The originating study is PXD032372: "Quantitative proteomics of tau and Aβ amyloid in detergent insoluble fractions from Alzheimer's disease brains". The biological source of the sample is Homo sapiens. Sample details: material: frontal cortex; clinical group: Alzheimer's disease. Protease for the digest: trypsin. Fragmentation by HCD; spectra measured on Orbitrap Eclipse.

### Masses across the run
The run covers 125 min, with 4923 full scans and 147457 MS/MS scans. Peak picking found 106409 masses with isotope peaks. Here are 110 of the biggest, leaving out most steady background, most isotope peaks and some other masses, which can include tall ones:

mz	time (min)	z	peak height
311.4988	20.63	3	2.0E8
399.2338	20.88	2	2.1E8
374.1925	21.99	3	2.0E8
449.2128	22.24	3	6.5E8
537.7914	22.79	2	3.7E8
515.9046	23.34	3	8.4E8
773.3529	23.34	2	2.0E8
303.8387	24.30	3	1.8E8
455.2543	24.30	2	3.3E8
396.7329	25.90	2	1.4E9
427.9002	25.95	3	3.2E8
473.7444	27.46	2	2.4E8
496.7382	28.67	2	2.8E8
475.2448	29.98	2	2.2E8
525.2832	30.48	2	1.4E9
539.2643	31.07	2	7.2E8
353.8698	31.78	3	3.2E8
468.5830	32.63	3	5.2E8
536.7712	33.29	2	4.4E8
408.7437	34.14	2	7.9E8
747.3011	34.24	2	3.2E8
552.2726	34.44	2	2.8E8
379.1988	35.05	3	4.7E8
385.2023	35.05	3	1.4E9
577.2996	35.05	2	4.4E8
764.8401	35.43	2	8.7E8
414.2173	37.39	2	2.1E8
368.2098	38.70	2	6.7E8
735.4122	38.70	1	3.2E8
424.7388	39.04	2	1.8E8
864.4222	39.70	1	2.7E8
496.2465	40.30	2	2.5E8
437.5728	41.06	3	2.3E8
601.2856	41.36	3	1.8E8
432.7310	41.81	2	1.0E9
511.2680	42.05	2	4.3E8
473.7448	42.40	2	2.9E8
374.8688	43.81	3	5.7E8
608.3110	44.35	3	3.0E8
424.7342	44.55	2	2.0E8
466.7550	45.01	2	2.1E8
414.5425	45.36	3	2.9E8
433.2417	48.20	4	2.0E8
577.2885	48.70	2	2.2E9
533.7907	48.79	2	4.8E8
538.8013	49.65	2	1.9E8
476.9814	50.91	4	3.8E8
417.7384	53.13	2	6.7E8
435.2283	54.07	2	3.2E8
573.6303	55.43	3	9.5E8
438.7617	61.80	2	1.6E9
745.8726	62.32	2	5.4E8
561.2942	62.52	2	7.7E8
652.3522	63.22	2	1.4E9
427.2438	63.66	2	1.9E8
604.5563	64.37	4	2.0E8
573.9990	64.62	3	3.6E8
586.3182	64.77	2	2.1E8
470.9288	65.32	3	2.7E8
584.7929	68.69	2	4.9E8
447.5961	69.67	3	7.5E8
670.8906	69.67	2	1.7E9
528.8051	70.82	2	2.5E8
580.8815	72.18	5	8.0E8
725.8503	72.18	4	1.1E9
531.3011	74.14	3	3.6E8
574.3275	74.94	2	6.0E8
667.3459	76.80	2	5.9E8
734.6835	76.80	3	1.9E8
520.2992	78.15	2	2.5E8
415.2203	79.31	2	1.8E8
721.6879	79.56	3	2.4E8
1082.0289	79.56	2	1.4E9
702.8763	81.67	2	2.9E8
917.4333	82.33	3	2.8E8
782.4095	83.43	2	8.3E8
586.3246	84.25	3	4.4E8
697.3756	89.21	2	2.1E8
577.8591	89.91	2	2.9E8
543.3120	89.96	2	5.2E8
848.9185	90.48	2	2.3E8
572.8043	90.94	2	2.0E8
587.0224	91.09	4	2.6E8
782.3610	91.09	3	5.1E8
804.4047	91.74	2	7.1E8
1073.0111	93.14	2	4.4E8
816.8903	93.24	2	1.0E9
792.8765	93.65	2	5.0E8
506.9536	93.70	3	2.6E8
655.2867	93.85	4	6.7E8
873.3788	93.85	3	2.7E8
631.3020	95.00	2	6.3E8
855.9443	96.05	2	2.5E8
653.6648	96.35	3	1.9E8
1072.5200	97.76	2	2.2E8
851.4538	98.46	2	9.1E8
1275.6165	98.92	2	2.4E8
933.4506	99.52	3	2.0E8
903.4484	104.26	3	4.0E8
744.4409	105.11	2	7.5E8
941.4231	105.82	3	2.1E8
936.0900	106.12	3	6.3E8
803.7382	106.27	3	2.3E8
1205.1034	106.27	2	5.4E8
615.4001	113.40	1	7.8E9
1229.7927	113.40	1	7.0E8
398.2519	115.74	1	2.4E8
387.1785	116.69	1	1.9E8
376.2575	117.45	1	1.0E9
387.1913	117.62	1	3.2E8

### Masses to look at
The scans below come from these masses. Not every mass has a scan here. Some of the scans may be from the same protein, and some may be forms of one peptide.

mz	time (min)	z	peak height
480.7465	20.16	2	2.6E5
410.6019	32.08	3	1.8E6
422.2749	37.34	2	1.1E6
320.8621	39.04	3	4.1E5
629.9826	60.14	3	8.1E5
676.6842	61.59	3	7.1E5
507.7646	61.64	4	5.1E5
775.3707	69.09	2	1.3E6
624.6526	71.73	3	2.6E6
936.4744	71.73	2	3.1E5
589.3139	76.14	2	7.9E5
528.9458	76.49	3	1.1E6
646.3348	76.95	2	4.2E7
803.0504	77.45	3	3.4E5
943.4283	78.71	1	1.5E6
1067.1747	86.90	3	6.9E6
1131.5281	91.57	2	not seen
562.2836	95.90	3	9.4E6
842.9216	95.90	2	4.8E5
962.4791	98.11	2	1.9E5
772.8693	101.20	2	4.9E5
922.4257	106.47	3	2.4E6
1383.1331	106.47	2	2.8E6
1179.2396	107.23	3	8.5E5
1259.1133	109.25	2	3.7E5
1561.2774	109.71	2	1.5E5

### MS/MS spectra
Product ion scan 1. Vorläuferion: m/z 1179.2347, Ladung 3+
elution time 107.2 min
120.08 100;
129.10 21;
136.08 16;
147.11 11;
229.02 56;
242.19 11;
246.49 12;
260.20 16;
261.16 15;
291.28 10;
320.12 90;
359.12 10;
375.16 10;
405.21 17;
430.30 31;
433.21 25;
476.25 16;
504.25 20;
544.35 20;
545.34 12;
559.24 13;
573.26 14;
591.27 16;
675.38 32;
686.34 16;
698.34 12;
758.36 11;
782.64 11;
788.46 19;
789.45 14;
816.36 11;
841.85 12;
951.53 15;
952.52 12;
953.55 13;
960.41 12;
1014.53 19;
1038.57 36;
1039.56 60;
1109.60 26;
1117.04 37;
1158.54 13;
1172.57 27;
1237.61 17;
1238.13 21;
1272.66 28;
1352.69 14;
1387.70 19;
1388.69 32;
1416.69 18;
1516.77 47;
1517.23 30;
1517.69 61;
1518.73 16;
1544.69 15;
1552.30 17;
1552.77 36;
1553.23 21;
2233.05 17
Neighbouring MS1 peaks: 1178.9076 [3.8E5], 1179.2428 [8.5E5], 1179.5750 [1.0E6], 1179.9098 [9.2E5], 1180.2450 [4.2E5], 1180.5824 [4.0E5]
Peak annotations:
147.11 y1 +K
260.20 y2 +I
430.30 y4 +GI
544.35 y5 +N
675.38 y6 +M
788.46 y7 +I
951.53 y8 +Y
1038.57 y9 +S
1109.60 y10 +A
1272.66 y11 +Y
1387.70 y12 +D
2233.05 y20
1117.04 y20^2
1237.61 y22^2 +IK
1416.69 y25^2 +END
320.12 b3 +GDF
433.21 b4 +L
504.25 b5 +A
591.27 b6 +S
129.10 y1-H2O
242.19 y2-H2O
1172.57 y21-NH3^2
573.26 b6-H2O
686.34 b7-H2O
1158.54 b11-NH3
1544.69 b28-H2O^2
405.21 a4
476.25 a5
261.16 FL internal
359.12 END internal
120.08 immonium F
136.08 immonium Y
1388.69 y12 isotope
Top candidate: GDFLASLENDIKPAFGTN[+0.9840]QEDYASYIMNGIIK
Probability correct: 65%
Other candidates: GDFLASLENDIKPAFGTNQ[+0.9840]EDYASYIMNGIIK, probability 10%; another sequence or form, probability 25%
Too few site-determining ions to place the modification firmly.
From: Vesicle-fusing ATPase (NSF, P46459), if the peptide is right

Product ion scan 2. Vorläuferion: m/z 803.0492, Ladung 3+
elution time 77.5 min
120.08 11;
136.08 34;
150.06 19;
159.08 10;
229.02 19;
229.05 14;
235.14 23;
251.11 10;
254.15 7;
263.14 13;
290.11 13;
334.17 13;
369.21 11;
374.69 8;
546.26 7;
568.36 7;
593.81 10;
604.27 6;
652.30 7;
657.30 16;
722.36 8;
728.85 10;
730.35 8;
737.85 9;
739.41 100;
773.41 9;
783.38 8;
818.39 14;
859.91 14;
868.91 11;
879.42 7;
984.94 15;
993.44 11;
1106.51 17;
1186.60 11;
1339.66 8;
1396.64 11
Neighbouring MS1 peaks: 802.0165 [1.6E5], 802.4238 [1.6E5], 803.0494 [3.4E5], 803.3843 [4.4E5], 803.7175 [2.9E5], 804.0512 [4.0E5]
Peak annotations:
150.06 y1 +M
251.11 y2 +T
263.14 b2 +VY
334.17 b3 +A
1339.66 b12
1396.64 b13 +G
818.39 b16^2 +PAA
868.91 b17^2 +T
290.11 y3-H2O
859.91 b17-H2O^2
984.94 b19-H2O^2
235.14 a2
369.21 TIGP internal
136.08 immonium Y
Top candidate: VYAAADPYHHTIGPAATYSIGTM
Probability correct: 90%
From: RNA binding protein fox-1 homolog 3 (RBFOX3, A6NFN3)

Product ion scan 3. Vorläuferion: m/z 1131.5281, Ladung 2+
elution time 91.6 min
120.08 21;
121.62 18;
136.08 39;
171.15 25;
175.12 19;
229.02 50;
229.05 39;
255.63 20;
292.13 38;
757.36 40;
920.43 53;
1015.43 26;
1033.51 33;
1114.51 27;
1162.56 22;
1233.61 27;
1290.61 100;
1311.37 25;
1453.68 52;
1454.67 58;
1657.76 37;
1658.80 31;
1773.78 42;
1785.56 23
Peak annotations:
175.12 y1 +R
757.36 y7
920.43 y8 +Y
1033.51 y9 +I
1162.56 y10 +E
1233.61 y11 +A
1290.61 y12 +G
1453.68 y13 +Y
1657.76 y15 +GF
171.15 a2
292.13 YQ internal
120.08 immonium F
136.08 immonium Y
Top candidate: VVYQDGFYGAEIYGGYAAYR
Probability correct: 90%
From: RNA binding protein fox-1 homolog 3 (RBFOX3, A6NFN3)

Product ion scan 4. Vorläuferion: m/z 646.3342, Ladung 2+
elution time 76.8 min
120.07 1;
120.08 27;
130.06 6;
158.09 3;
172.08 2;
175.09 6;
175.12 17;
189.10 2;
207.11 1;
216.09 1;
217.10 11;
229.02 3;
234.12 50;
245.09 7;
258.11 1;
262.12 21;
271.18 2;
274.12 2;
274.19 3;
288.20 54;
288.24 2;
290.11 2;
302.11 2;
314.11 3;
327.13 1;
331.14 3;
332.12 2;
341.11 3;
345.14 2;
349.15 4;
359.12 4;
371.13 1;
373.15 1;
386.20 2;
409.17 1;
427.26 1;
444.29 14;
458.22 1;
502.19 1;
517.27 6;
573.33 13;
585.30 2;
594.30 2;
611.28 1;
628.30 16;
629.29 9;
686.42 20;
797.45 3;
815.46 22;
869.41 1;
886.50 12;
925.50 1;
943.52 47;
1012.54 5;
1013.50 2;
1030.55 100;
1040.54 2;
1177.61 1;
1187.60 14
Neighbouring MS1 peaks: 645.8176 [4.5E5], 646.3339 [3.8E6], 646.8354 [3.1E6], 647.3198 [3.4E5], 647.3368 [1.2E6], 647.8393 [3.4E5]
Peak annotations:
175.12 y1 +R
274.19 y2 +V
444.29 y4 +GL
573.33 y5 +E
686.42 y6 +L
815.46 y7 +E
886.50 y8 +A
943.52 y9 +G
1030.55 y10 +S
1177.61 y11 +F
262.12 b2 +NF
349.15 b3 +S
158.09 y1-NH3
427.26 y4-NH3
797.45 y7-H2O
925.50 y9-H2O
1012.54 y10-H2O
245.09 b2-NH3
331.14 b3-H2O
332.12 b3-NH3
234.12 a2
216.09 SGA internal
258.11 GAE internal
345.14 SGAE internal
120.08 immonium F
Top candidate: NFSGAELEGLVR
Probability correct: 99%
From: Vesicle-fusing ATPase (NSF, P46459)

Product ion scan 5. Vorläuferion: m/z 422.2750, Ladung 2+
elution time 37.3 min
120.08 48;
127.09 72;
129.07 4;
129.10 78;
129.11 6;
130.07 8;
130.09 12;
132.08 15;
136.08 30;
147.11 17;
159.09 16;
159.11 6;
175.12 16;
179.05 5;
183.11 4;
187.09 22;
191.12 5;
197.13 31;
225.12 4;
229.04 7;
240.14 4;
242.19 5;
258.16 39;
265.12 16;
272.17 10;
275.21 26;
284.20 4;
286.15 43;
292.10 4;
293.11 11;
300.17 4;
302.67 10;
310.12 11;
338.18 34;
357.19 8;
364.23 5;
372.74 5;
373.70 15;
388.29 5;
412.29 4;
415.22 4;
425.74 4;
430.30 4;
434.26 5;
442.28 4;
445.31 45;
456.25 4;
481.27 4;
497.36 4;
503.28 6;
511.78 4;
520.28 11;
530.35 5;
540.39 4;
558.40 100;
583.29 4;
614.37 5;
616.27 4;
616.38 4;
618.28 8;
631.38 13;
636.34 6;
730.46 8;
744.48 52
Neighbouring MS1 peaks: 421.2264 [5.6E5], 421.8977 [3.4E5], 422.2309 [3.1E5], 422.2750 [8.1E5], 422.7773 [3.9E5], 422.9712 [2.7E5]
Peak annotations:
147.11 y1 +K
275.21 y2 +K
388.29 y3 +I
445.31 y4 +G
558.40 y5 +I
744.48 y6 +W
372.74 y6^2
286.15 b2 +VW
129.10 y1-H2O
130.09 y1-NH3
364.23 y6-NH3^2
258.16 a2
284.20 IGI internal
357.19 WIG internal
412.29 IGIK internal
159.09 immonium W
Top candidate: VWIGIKK
Probability correct: 95%
From: Vesicle-fusing ATPase (NSF, P46459)

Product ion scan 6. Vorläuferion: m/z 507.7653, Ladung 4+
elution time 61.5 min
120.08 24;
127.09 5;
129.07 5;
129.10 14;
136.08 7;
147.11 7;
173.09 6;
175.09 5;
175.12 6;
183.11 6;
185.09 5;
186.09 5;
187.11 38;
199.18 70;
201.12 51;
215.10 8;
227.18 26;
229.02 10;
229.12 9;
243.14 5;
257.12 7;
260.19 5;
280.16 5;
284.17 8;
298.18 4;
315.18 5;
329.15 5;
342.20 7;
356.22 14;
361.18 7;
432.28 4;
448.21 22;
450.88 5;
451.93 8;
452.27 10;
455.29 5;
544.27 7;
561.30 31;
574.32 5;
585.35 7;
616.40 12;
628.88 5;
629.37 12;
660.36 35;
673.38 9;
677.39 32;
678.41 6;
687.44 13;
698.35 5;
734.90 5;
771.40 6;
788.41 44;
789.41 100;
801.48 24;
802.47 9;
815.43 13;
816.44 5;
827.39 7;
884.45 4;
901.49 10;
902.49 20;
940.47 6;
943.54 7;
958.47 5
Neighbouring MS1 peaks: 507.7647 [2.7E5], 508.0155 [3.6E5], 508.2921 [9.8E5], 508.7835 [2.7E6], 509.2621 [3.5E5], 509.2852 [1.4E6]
Peak annotations:
175.12 y1 +R
629.37 y6
315.18 y6^2
815.43 y8 +GE
943.54 y9 +K
585.35 y11^2 +IL
628.88 y12^2 +S
677.39 y13^2 +P
451.93 y13^3
734.90 y14^2 +D
229.12 b2 +DI
201.12 a2
452.27 y13^3 isotope
Top candidate: DIEAMDPSILKGEPATGKR
Probability correct: 99%
From: Vesicle-fusing ATPase (NSF, P46459)

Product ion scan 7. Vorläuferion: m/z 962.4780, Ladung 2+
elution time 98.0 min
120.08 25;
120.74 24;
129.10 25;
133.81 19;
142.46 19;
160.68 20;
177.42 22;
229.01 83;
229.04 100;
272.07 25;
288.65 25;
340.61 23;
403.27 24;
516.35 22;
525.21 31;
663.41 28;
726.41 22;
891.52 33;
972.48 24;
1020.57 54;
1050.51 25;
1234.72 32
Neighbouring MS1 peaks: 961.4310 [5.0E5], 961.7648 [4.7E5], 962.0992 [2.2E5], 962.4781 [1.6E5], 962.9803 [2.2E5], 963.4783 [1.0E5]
Peak annotations:
403.27 y3 +QKK
516.35 y4 +L
663.41 y5 +F
891.52 y7 +ID
1020.57 y8 +E
1234.72 y10 +TI
272.07 b2 +[-17.0265]-QC[+57.0215]
129.10 y1-H2O
525.21 b5-H2O
120.08 immonium F
Top candidate: [-17.0265]-QC[+57.0215]IGTM[+15.9949]TIEIDFLQKK
Probability correct: 90%
From: Vesicle-fusing ATPase (NSF, P46459)

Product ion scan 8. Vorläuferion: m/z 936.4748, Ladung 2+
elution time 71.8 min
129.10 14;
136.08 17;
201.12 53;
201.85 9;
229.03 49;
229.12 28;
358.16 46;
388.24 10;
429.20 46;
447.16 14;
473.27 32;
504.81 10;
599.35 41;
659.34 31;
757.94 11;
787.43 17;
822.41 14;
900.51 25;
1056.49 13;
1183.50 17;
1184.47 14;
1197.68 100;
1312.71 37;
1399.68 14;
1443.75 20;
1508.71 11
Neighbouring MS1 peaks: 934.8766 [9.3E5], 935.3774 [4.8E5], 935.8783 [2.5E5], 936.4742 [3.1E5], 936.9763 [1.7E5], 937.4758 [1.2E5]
Against scan 6, the neutral mass is about 156.10 Da lighter. Recurring here: that scan's b2. Moved by the same mass, divided by the ion's charge: scan 6's y6 to 473.27 (y5 here), y8 to 659.34 (y7 here), y9 to 787.43 (y8 here), y13^2 to 599.35 (y12^2 here).
Peak annotations:
473.27 y5
659.34 y7 +GE
787.43 y8 +K
900.51 y9 +L
1197.68 y12 +PSI
599.35 y12^2
1312.71 y13 +D
1443.75 y14 +M
822.41 y16^2 +EA
229.12 b2 +DI
358.16 b3 +E
429.20 b4 +A
1399.68 b13
129.10 y1-H2O
201.12 a2
447.16 EAMD internal
Top candidate: DIEAMDPSILKGEPATGK
Probability correct: 99%
From: Vesicle-fusing ATPase (NSF, P46459)

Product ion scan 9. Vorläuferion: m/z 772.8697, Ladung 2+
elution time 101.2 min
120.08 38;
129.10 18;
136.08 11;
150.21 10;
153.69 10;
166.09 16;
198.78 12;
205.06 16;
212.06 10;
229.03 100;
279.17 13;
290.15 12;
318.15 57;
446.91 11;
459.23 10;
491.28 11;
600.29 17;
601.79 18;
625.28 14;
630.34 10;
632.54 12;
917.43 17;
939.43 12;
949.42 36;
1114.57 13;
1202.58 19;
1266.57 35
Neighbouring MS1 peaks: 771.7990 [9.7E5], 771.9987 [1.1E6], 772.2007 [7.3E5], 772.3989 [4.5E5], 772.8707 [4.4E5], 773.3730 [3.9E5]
Peak annotations:
166.09 y1 +F
279.17 y2 +I
205.06 b2 +M[+15.9949]G
318.15 b3 +I
917.43 b9
459.23 b9^2
1266.57 b12 +FSD
625.28 b12-NH3^2
290.15 a3
120.08 immonium F
Top candidate: M[+15.9949]GIGGLDKEFSDIF
Probability correct: 75%
Other candidates: another sequence or form, probability 25%
From: Vesicle-fusing ATPase (NSF, P46459), if the peptide is right

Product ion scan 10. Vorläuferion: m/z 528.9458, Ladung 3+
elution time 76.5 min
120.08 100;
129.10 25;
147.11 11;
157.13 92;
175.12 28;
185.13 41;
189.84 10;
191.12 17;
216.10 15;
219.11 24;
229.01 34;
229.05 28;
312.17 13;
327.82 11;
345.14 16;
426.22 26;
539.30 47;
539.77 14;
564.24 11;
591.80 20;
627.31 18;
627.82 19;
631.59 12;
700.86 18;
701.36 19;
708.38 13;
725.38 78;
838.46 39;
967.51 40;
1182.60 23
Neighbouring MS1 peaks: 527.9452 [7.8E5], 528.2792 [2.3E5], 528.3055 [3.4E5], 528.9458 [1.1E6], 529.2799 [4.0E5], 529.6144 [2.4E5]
Peak annotations:
175.12 y1 +R
312.17 y2 +H
426.22 y3 +N
539.30 y4 +L
725.38 y5 +W
838.46 y6 +L
967.51 y7 +E
1182.60 y9 +SQ
591.80 y9^2
700.86 y11^2 +FA
185.13 b2 +AL
539.77 y8-NH3^2
157.13 a2
191.12 FA-CO internal
216.10 SQ internal
219.11 FA internal
345.14 SQE internal
120.08 immonium F
701.36 y11^2 isotope
Top candidate: ALFASQELWLNHR
Probability correct: 99%
From: Zinc finger protein 574 (ZNF574, Q6ZN55)

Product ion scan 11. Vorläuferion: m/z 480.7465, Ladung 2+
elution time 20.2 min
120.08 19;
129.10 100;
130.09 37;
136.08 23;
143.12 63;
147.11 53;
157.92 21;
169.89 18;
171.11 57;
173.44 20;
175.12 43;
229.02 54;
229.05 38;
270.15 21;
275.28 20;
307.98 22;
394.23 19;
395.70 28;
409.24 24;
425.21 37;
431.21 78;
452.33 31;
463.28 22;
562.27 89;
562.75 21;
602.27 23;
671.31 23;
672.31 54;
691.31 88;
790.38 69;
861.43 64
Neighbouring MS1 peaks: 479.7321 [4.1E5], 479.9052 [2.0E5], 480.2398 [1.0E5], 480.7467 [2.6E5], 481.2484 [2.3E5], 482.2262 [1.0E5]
Peak annotations:
175.12 y1 +R
425.21 y3 +SY
562.27 y4 +H
691.31 y5 +E
790.38 y6 +V
395.70 y6^2
861.43 y7 +A
431.21 y7^2
171.11 b2 +VA
143.12 a2
136.08 immonium Y
Top candidate: VAVEHSYR
Probability correct: 99%
From: Zinc finger protein 574 (ZNF574, Q6ZN55)

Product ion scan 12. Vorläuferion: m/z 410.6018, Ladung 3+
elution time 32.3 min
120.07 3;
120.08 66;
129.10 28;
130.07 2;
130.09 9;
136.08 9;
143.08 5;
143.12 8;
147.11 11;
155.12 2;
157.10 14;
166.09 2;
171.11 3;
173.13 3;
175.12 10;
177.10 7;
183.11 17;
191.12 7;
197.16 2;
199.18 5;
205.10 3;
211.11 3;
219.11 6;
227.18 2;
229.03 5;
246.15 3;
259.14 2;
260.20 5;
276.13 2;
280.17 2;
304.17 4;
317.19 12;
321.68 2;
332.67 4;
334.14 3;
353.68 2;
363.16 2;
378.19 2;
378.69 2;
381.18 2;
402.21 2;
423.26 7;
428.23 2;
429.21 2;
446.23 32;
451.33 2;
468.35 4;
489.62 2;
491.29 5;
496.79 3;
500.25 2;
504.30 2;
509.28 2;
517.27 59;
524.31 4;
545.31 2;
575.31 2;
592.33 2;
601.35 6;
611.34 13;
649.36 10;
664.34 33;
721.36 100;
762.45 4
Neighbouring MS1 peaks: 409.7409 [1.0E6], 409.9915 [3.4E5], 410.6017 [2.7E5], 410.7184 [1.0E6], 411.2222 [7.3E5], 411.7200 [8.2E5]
Peak annotations:
147.11 y1 +K
491.29 y4 +TSR
246.15 y4^2
649.36 y6 +GT
762.45 y7 +I
468.35 b4
129.10 y1-H2O
130.09 y1-NH3
575.31 y5-NH3
451.33 b4-NH3
Top candidate: KLLIIGTTSRK
Probability correct: 90%
From: Vesicle-fusing ATPase (NSF, P46459)

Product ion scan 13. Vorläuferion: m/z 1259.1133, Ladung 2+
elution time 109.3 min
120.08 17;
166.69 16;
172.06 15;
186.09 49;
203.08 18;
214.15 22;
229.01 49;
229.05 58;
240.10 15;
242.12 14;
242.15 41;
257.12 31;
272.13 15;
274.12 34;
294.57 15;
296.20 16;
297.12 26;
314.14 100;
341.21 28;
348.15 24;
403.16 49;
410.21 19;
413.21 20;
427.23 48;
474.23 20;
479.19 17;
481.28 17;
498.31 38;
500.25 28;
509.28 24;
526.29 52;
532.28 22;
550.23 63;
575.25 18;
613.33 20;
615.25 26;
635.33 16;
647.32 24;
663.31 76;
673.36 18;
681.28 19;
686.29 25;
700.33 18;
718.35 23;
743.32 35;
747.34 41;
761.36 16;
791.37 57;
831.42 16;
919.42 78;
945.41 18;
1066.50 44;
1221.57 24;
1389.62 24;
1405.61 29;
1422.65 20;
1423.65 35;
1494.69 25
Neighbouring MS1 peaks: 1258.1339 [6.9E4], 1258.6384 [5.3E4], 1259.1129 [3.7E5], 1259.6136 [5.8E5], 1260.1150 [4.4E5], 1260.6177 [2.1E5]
Peak annotations:
203.08 b2 +MA
274.12 b3 +A
403.16 b4 +E
550.23 b5 +F
663.31 b6 +I
791.37 b7 +Q
919.42 b8 +Q
1066.50 b9 +F
1422.65 b12 +NNQ
1405.61 b12-NH3
314.14 NQA internal
341.21 QLV internal
348.15 AEF internal
413.21 VGQQ internal
427.23 GQQL internal
120.08 immonium F
Top candidate: MAAEFIQQFNNQAFSVGQQLVF
Probability correct: 90%
From: Vesicle-fusing ATPase (NSF, P46459)

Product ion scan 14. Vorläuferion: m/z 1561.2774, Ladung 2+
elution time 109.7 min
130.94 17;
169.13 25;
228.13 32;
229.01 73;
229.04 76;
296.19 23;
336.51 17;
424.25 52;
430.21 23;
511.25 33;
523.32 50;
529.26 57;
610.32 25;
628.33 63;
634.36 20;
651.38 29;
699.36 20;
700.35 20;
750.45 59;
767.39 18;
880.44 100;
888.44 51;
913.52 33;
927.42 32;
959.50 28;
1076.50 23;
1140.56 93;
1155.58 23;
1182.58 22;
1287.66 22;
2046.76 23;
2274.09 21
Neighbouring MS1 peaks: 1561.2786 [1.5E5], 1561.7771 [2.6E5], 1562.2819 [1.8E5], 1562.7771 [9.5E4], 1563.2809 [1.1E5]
Peak annotations:
880.44 y9
1140.56 y11 +PY
228.13 b2 +LN
424.25 b4 +PV
523.32 b5 +V
651.38 b7 +GA
750.45 b8 +V
913.52 b9 +Y
634.36 b7-NH3
296.19 PVV internal
529.26 PTTGTA internal
Top candidate: LNPVVGAVYGPEFYAVTGFPYPTTGTAVAY
Probability correct: 90%
From: RNA binding protein fox-1 homolog 3 (RBFOX3, A6NFN3)

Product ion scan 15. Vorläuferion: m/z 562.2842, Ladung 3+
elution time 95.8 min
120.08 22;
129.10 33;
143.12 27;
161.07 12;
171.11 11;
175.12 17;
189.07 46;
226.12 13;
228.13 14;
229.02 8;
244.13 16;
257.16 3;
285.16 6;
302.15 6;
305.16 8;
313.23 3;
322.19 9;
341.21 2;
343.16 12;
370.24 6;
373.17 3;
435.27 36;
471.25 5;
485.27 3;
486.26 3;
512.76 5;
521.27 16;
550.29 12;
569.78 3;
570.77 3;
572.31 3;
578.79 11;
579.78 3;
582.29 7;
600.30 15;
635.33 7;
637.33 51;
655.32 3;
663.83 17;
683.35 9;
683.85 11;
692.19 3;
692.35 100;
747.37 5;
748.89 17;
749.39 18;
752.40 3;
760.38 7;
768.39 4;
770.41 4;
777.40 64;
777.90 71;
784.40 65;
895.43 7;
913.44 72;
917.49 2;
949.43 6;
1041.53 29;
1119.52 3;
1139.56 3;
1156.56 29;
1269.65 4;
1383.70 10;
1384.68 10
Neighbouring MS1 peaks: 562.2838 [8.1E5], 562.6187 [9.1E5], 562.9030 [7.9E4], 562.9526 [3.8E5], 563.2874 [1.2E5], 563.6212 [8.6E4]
Peak annotations:
175.12 y1 +R
322.19 y2 +F
435.27 y3 +I
550.29 y4 +D
637.33 y5 +S
784.40 y6 +F
913.44 y7 +E
1041.53 y8 +K
521.27 y8^2
1156.56 y9 +D
578.79 y9^2
1269.65 y10 +L
635.33 y10^2
663.83 y11^2 +G
692.35 y12^2 +G
748.89 y13^2 +I
777.40 y14^2 +G
189.07 b2 +MG
302.15 b3 +I
305.16 y2-NH3
895.43 y7-H2O
512.76 y8-NH3^2
569.78 y9-H2O^2
655.32 y11-NH3^2
683.35 y12-H2O^2
768.39 y14-H2O^2
161.07 a2
143.12 GI-CO internal
171.11 GI internal
228.13 GIG internal
244.13 DK internal
285.16 GIGG internal
343.16 GGLD internal
373.17 DKE internal
120.08 immonium F
683.85 y12-H2O^2 isotope
749.39 y13^2 isotope
777.90 y14^2 isotope
Top candidate: MGIGGLDKEFSDIFR
Probability correct: 99%
From: Vesicle-fusing ATPase (NSF, P46459)

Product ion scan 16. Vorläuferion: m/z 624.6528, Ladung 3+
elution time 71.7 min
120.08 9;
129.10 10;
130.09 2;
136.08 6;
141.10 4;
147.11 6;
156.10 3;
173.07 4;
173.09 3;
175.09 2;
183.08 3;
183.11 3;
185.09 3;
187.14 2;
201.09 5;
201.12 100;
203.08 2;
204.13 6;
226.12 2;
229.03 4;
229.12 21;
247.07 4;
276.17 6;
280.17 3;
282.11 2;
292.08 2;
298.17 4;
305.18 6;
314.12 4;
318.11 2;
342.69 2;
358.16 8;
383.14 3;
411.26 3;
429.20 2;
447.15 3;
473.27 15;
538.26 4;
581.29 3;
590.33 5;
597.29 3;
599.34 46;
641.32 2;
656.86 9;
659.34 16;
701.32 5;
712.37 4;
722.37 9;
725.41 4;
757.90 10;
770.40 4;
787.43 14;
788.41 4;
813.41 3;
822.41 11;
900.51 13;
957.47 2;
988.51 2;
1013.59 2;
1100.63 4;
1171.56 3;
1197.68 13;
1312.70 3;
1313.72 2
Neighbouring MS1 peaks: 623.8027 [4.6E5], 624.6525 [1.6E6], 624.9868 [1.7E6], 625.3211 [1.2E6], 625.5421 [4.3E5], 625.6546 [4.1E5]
The same neutral mass as scan 8, in a different charge state and at about the same time. Recurring here: that scan's y5, y7, y8, y9, y12, y12^2, y13 and y16^2.
Peak annotations:
147.11 y1 +K
204.13 y2 +G
305.18 y3 +T
473.27 y5 +PA
659.34 y7 +GE
787.43 y8 +K
900.51 y9 +L
1013.59 y10 +I
1100.63 y11 +S
1197.68 y12 +P
599.34 y12^2
1312.70 y13 +D
656.86 y13^2
722.37 y14^2 +M
757.90 y15^2 +A
822.41 y16^2 +E
229.12 b2 +DI
358.16 b3 +E
429.20 b4 +A
129.10 y1-H2O
130.09 y1-NH3
641.32 y7-H2O
770.40 y8-NH3
590.33 y12-H2O^2
813.41 y16-H2O^2
201.12 a2
173.09 AT internal
175.09 AM-CO internal
185.09 PS internal
203.08 AM internal
247.07 MD internal
280.17 PSI-H2O internal
298.17 PSI internal
318.11 AMD internal
411.26 PSIL internal
447.15 EAMD internal
Top candidate: DIEAMDPSILKGEPATGK
Probability correct: 99%
From: Vesicle-fusing ATPase (NSF, P46459)

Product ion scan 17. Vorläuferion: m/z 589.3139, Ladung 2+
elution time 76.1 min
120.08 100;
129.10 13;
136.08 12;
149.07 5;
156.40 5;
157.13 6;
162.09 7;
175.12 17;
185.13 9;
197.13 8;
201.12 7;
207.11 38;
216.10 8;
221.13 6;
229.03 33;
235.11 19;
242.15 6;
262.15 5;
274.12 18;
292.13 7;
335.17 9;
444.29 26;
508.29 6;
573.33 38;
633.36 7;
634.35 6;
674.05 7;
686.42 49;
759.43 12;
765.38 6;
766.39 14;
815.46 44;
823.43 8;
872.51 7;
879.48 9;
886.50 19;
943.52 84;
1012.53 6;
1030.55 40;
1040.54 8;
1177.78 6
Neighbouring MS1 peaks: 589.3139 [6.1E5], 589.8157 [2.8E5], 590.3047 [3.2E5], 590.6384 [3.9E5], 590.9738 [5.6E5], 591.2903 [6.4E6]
Against scan 4, this peptide measures about 114.04 Da lighter. The peaks in common include scan 4's y1, y4, y5, y6, y7, y8, y9 and y10. Shifted by that mass: that scan's b3 to 235.11 (b2 here).
Peak annotations:
175.12 y1 +R
444.29 y4 +GLV
573.33 y5 +E
686.42 y6 +L
815.46 y7 +E
886.50 y8 +A
943.52 y9 +G
1030.55 y10 +S
235.11 b2 +FS
292.13 b3 +G
1012.53 y10-H2O
274.12 b3-H2O
207.11 a2
216.10 SGA internal
120.08 immonium F
Top candidate: FSGAELEGLVR
Probability correct: 99%
From: Vesicle-fusing ATPase (NSF, P46459)

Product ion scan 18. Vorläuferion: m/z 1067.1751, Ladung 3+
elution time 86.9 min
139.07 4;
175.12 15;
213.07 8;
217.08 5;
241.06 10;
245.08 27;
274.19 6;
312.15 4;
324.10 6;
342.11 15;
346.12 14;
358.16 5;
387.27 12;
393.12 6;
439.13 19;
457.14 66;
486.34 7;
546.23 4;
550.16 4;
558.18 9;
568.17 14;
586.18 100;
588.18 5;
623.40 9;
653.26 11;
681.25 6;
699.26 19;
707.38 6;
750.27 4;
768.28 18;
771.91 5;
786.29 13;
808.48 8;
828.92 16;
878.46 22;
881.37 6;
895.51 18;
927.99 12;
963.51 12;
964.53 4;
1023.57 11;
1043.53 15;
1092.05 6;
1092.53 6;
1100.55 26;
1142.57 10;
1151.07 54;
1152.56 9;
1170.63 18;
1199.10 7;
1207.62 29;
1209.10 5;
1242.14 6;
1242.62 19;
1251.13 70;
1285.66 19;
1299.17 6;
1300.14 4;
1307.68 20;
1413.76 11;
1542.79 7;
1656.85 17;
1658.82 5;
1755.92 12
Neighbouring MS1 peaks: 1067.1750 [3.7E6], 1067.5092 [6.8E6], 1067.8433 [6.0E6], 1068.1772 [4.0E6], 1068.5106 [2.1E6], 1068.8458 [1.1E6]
Peak annotations:
175.12 y1 +R
274.19 y2 +V
387.27 y3 +I
486.34 y4 +V
623.40 y5 +H
808.48 y7 +GQ
895.51 y8 +S
1023.57 y9 +Q
1170.63 y10 +F
1285.66 y11 +D
1413.76 y12 +K
707.38 y12^2
1542.79 y13 +E
771.91 y13^2
1656.85 y14 +N
828.92 y14^2
1755.92 y15 +V
878.46 y15^2
927.99 y16^2 +V
963.51 y17^2 +A
1043.53 y18^2 +C[+57.0215]
1100.55 y19^2 +N
1151.07 y20^2 +T
1207.62 y21^2 +L
1251.13 y22^2 +S
1307.68 y23^2 +L
241.06 b2 +C[+39.9949]P
342.11 b3 +T
457.14 b4 +D
586.18 b5 +E
699.26 b6 +L
786.29 b7 +S
1142.57 y20-NH3^2
1199.10 y21-NH3^2
1242.62 y22-NH3^2
1299.17 y23-NH3^2
324.10 b3-H2O
439.13 b4-H2O
568.17 b5-H2O
681.25 b6-H2O
768.28 b7-H2O
881.37 b8-H2O
213.07 a2
558.18 a5
217.08 TD internal
245.08 DE internal
346.12 TDE internal
358.16 DEL internal
Top candidate: C[+39.9949]PTDELSLTNC[+57.0215]AVVNEKDFQSGQHVIVR
Probability correct: 75%
Other candidates: another sequence or form, probability 25%
From: Vesicle-fusing ATPase (NSF, P46459), if the peptide is right

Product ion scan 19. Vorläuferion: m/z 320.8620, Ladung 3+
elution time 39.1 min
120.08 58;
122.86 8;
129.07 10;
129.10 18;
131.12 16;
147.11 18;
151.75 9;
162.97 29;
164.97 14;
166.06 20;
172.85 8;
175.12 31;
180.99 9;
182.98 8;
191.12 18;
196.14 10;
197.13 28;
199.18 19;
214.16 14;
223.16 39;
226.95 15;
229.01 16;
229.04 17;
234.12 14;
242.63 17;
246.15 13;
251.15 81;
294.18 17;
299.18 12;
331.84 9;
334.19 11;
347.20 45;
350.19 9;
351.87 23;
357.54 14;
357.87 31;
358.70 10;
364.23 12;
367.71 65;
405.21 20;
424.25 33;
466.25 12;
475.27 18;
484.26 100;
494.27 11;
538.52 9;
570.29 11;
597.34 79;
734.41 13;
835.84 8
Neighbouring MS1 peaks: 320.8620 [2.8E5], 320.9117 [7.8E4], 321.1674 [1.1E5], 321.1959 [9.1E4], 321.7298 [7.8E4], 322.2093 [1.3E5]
Peak annotations:
175.12 y1 +R
246.15 y2 +A
347.20 y3 +T
484.26 y4 +H
242.63 y4^2
597.34 y5 +I
299.18 y5^2
734.41 y6 +H
367.71 y6^2
424.25 y7^2 +L
364.23 b3 +ILH
466.25 y4-H2O
234.12 y4-NH3^2
358.70 y6-H2O^2
199.18 a2
223.16 LH-CO internal
251.15 LH internal
Top candidate: ILHIHTAR
Probability correct: 99%
From: Vesicle-fusing ATPase (NSF, P46459)

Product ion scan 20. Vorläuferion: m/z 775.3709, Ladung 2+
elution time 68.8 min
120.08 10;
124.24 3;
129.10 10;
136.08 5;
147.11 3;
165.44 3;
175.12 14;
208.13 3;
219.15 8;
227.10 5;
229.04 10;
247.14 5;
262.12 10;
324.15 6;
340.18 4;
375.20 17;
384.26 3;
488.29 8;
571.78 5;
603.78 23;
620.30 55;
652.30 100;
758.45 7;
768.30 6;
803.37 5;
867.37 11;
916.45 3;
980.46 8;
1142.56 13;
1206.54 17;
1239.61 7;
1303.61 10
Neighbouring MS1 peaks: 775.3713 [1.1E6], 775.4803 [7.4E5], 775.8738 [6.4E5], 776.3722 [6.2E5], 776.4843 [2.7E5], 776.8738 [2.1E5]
Peak annotations:
147.11 y1 +K
768.30 y6
867.37 y7 +V
980.46 y8 +I
1206.54 y10 +PE
603.78 y10^2
1303.61 y11 +P
652.30 y11^2
247.14 b2 +VF
129.10 y1-H2O
803.37 y7-CH4SO
916.45 y8-CH4SO
1142.56 y10-CH4SO
571.78 y10-CH4SO^2
1239.61 y11-CH4SO
620.30 y11-CH4SO^2
219.15 a2
227.10 PE internal
324.15 PPE internal
340.18 PEI internal
120.08 immonium F
Top candidate: VFPPEIVEQM[+15.9949]GC[+57.0215]K
Probability correct: 99%
From: Vesicle-fusing ATPase (NSF, P46459)

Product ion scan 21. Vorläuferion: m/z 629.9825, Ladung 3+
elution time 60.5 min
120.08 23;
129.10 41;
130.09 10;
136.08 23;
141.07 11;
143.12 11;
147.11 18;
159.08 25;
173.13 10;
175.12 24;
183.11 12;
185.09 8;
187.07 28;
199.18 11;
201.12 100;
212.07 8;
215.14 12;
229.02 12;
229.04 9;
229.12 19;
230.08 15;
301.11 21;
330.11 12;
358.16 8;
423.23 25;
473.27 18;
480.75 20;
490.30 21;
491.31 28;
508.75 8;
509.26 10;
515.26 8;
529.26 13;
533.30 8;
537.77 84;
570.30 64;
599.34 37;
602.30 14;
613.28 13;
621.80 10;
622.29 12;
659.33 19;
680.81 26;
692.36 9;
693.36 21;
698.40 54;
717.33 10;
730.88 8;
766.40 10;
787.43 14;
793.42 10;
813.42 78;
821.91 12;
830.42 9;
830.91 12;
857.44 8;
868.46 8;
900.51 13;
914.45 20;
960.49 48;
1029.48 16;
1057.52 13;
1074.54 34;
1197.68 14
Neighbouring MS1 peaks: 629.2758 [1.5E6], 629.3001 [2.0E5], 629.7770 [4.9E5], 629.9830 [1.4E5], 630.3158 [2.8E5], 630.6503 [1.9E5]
Against scan 16, this peptide measures about 15.99 Da heavier. Shared peaks include scan 16's b3, y1, y5, y7, y8, y9, y12 and y12^2. Shifted by that mass, divided by the ion's charge: that scan's y16^2 to 830.42.
Peak annotations:
147.11 y1 +K
473.27 y5
659.33 y7 +GE
787.43 y8 +K
900.51 y9 +L
1197.68 y12 +PSI
599.34 y12^2
830.42 y16^2
229.12 b2 +DI
358.16 b3 +E
129.10 y1-H2O
130.09 y1-NH3
821.91 y16-NH3^2
201.12 a2
Top candidate: DIEAM[+15.9949]DPSILKGEPATGK
Probability correct: 90%
From: Vesicle-fusing ATPase (NSF, P46459)

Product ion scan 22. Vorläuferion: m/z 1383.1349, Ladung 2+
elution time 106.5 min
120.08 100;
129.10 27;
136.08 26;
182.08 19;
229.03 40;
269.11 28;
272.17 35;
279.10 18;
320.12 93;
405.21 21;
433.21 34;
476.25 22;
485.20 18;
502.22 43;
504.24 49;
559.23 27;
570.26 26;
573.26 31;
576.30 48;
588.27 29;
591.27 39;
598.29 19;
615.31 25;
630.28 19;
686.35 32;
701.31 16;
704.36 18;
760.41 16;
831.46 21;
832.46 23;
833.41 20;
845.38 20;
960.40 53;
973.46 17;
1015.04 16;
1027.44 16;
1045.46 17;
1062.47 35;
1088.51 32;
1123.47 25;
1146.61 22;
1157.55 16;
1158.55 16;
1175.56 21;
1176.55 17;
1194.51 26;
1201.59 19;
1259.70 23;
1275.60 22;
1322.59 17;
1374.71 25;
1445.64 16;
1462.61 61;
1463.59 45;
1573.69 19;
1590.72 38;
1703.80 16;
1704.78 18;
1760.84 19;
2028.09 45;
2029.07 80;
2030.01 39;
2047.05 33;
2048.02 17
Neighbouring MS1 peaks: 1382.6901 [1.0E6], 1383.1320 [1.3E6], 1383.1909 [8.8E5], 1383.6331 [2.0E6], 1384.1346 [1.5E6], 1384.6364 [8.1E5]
Peak annotations:
182.08 y1 +Y
269.11 y2 +S
1462.61 y13
1590.72 y14 +K
1703.80 y15 +I
320.12 b3 +GDF
433.21 b4 +L
504.24 b5 +A
591.27 b6 +S
704.36 b7 +L
833.41 b8 +E
1062.47 b10 +ND
1175.56 b11 +I
485.20 y4-H2O
1573.69 y14-NH3
573.26 b6-H2O
686.35 b7-H2O
1045.46 b10-NH3
1157.55 b11-H2O
1158.55 b11-NH3
405.21 a4
476.25 a5
120.08 immonium F
136.08 immonium Y
Top candidate: GDFLASLENDIKPAFGTNQEDYASY
Probability correct: 90%
From: Vesicle-fusing ATPase (NSF, P46459)

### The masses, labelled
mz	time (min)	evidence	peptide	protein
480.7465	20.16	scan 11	VAVEHSYR	ZNF574
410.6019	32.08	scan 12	KLLIIGTTSRK	NSF
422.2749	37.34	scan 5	VWIGIKK	NSF
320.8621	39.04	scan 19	ILHIHTAR	NSF
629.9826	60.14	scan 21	DIEAM[+15.9949]DPSILKGEPATGK	NSF
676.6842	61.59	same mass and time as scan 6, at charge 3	DIEAMDPSILKGEPATGKR	NSF
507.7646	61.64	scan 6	DIEAMDPSILKGEPATGKR	NSF
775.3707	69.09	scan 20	VFPPEIVEQM[+15.9949]GC[+57.0215]K	NSF
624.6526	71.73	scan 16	DIEAMDPSILKGEPATGK	NSF
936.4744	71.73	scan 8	DIEAMDPSILKGEPATGK	NSF
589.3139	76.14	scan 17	FSGAELEGLVR	NSF
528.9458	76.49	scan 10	ALFASQELWLNHR	ZNF574
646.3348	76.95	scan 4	NFSGAELEGLVR	NSF
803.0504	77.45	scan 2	VYAAADPYHHTIGPAATYSIGTM	RBFOX3
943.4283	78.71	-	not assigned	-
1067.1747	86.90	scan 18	C[+39.9949]PTDELSLTNC[+57.0215]AVVNEKDFQSGQHVIVR (uncertain)	NSF, if the peptide is right
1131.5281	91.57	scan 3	VVYQDGFYGAEIYGGYAAYR	RBFOX3
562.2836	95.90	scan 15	MGIGGLDKEFSDIFR	NSF
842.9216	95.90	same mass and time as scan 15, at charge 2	MGIGGLDKEFSDIFR	NSF
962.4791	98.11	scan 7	[-17.0265]-QC[+57.0215]IGTM[+15.9949]TIEIDFLQKK	NSF
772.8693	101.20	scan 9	M[+15.9949]GIGGLDKEFSDIF (uncertain)	NSF, if the peptide is right
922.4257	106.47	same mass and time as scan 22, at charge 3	GDFLASLENDIKPAFGTNQEDYASY	NSF
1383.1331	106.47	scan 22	GDFLASLENDIKPAFGTNQEDYASY	NSF
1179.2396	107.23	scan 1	GDFLASLENDIKPAFGTN[+0.9840]QEDYASYIMNGIIK (uncertain)	NSF, if the peptide is right
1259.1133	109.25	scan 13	MAAEFIQQFNNQAFSVGQQLVF	NSF
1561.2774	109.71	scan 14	LNPVVGAVYGPEFYAVTGFPYPTTGTAVAY	RBFOX3

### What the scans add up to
- Scans 2, 3 and 14: 3 peptides of RNA binding protein fox-1 homolog 3 (RBFOX3, A6NFN3). These scans cover residues 193-222, 253-272 and 290-312 of its 312 residues.
- Scans 4, 5, 6, 7, 8, 12, 13, 15, 16, 17, 19, 20, 21 and 22: 12 peptides of Vesicle-fusing ATPase (NSF, P46459). These scans cover residues 90-105, 117-138, 151-169, 218-232, 239-251, 406-413, 435-446, 478-502, 639-649 and 703-709 of its 744 residues. Scans 1, 9 and 18 may belong here too.
- Scans 10 and 11: 2 peptides of Zinc finger protein 574 (ZNF574, Q6ZN55). These scans cover residues 133-145 and 177-184 of its 896 residues.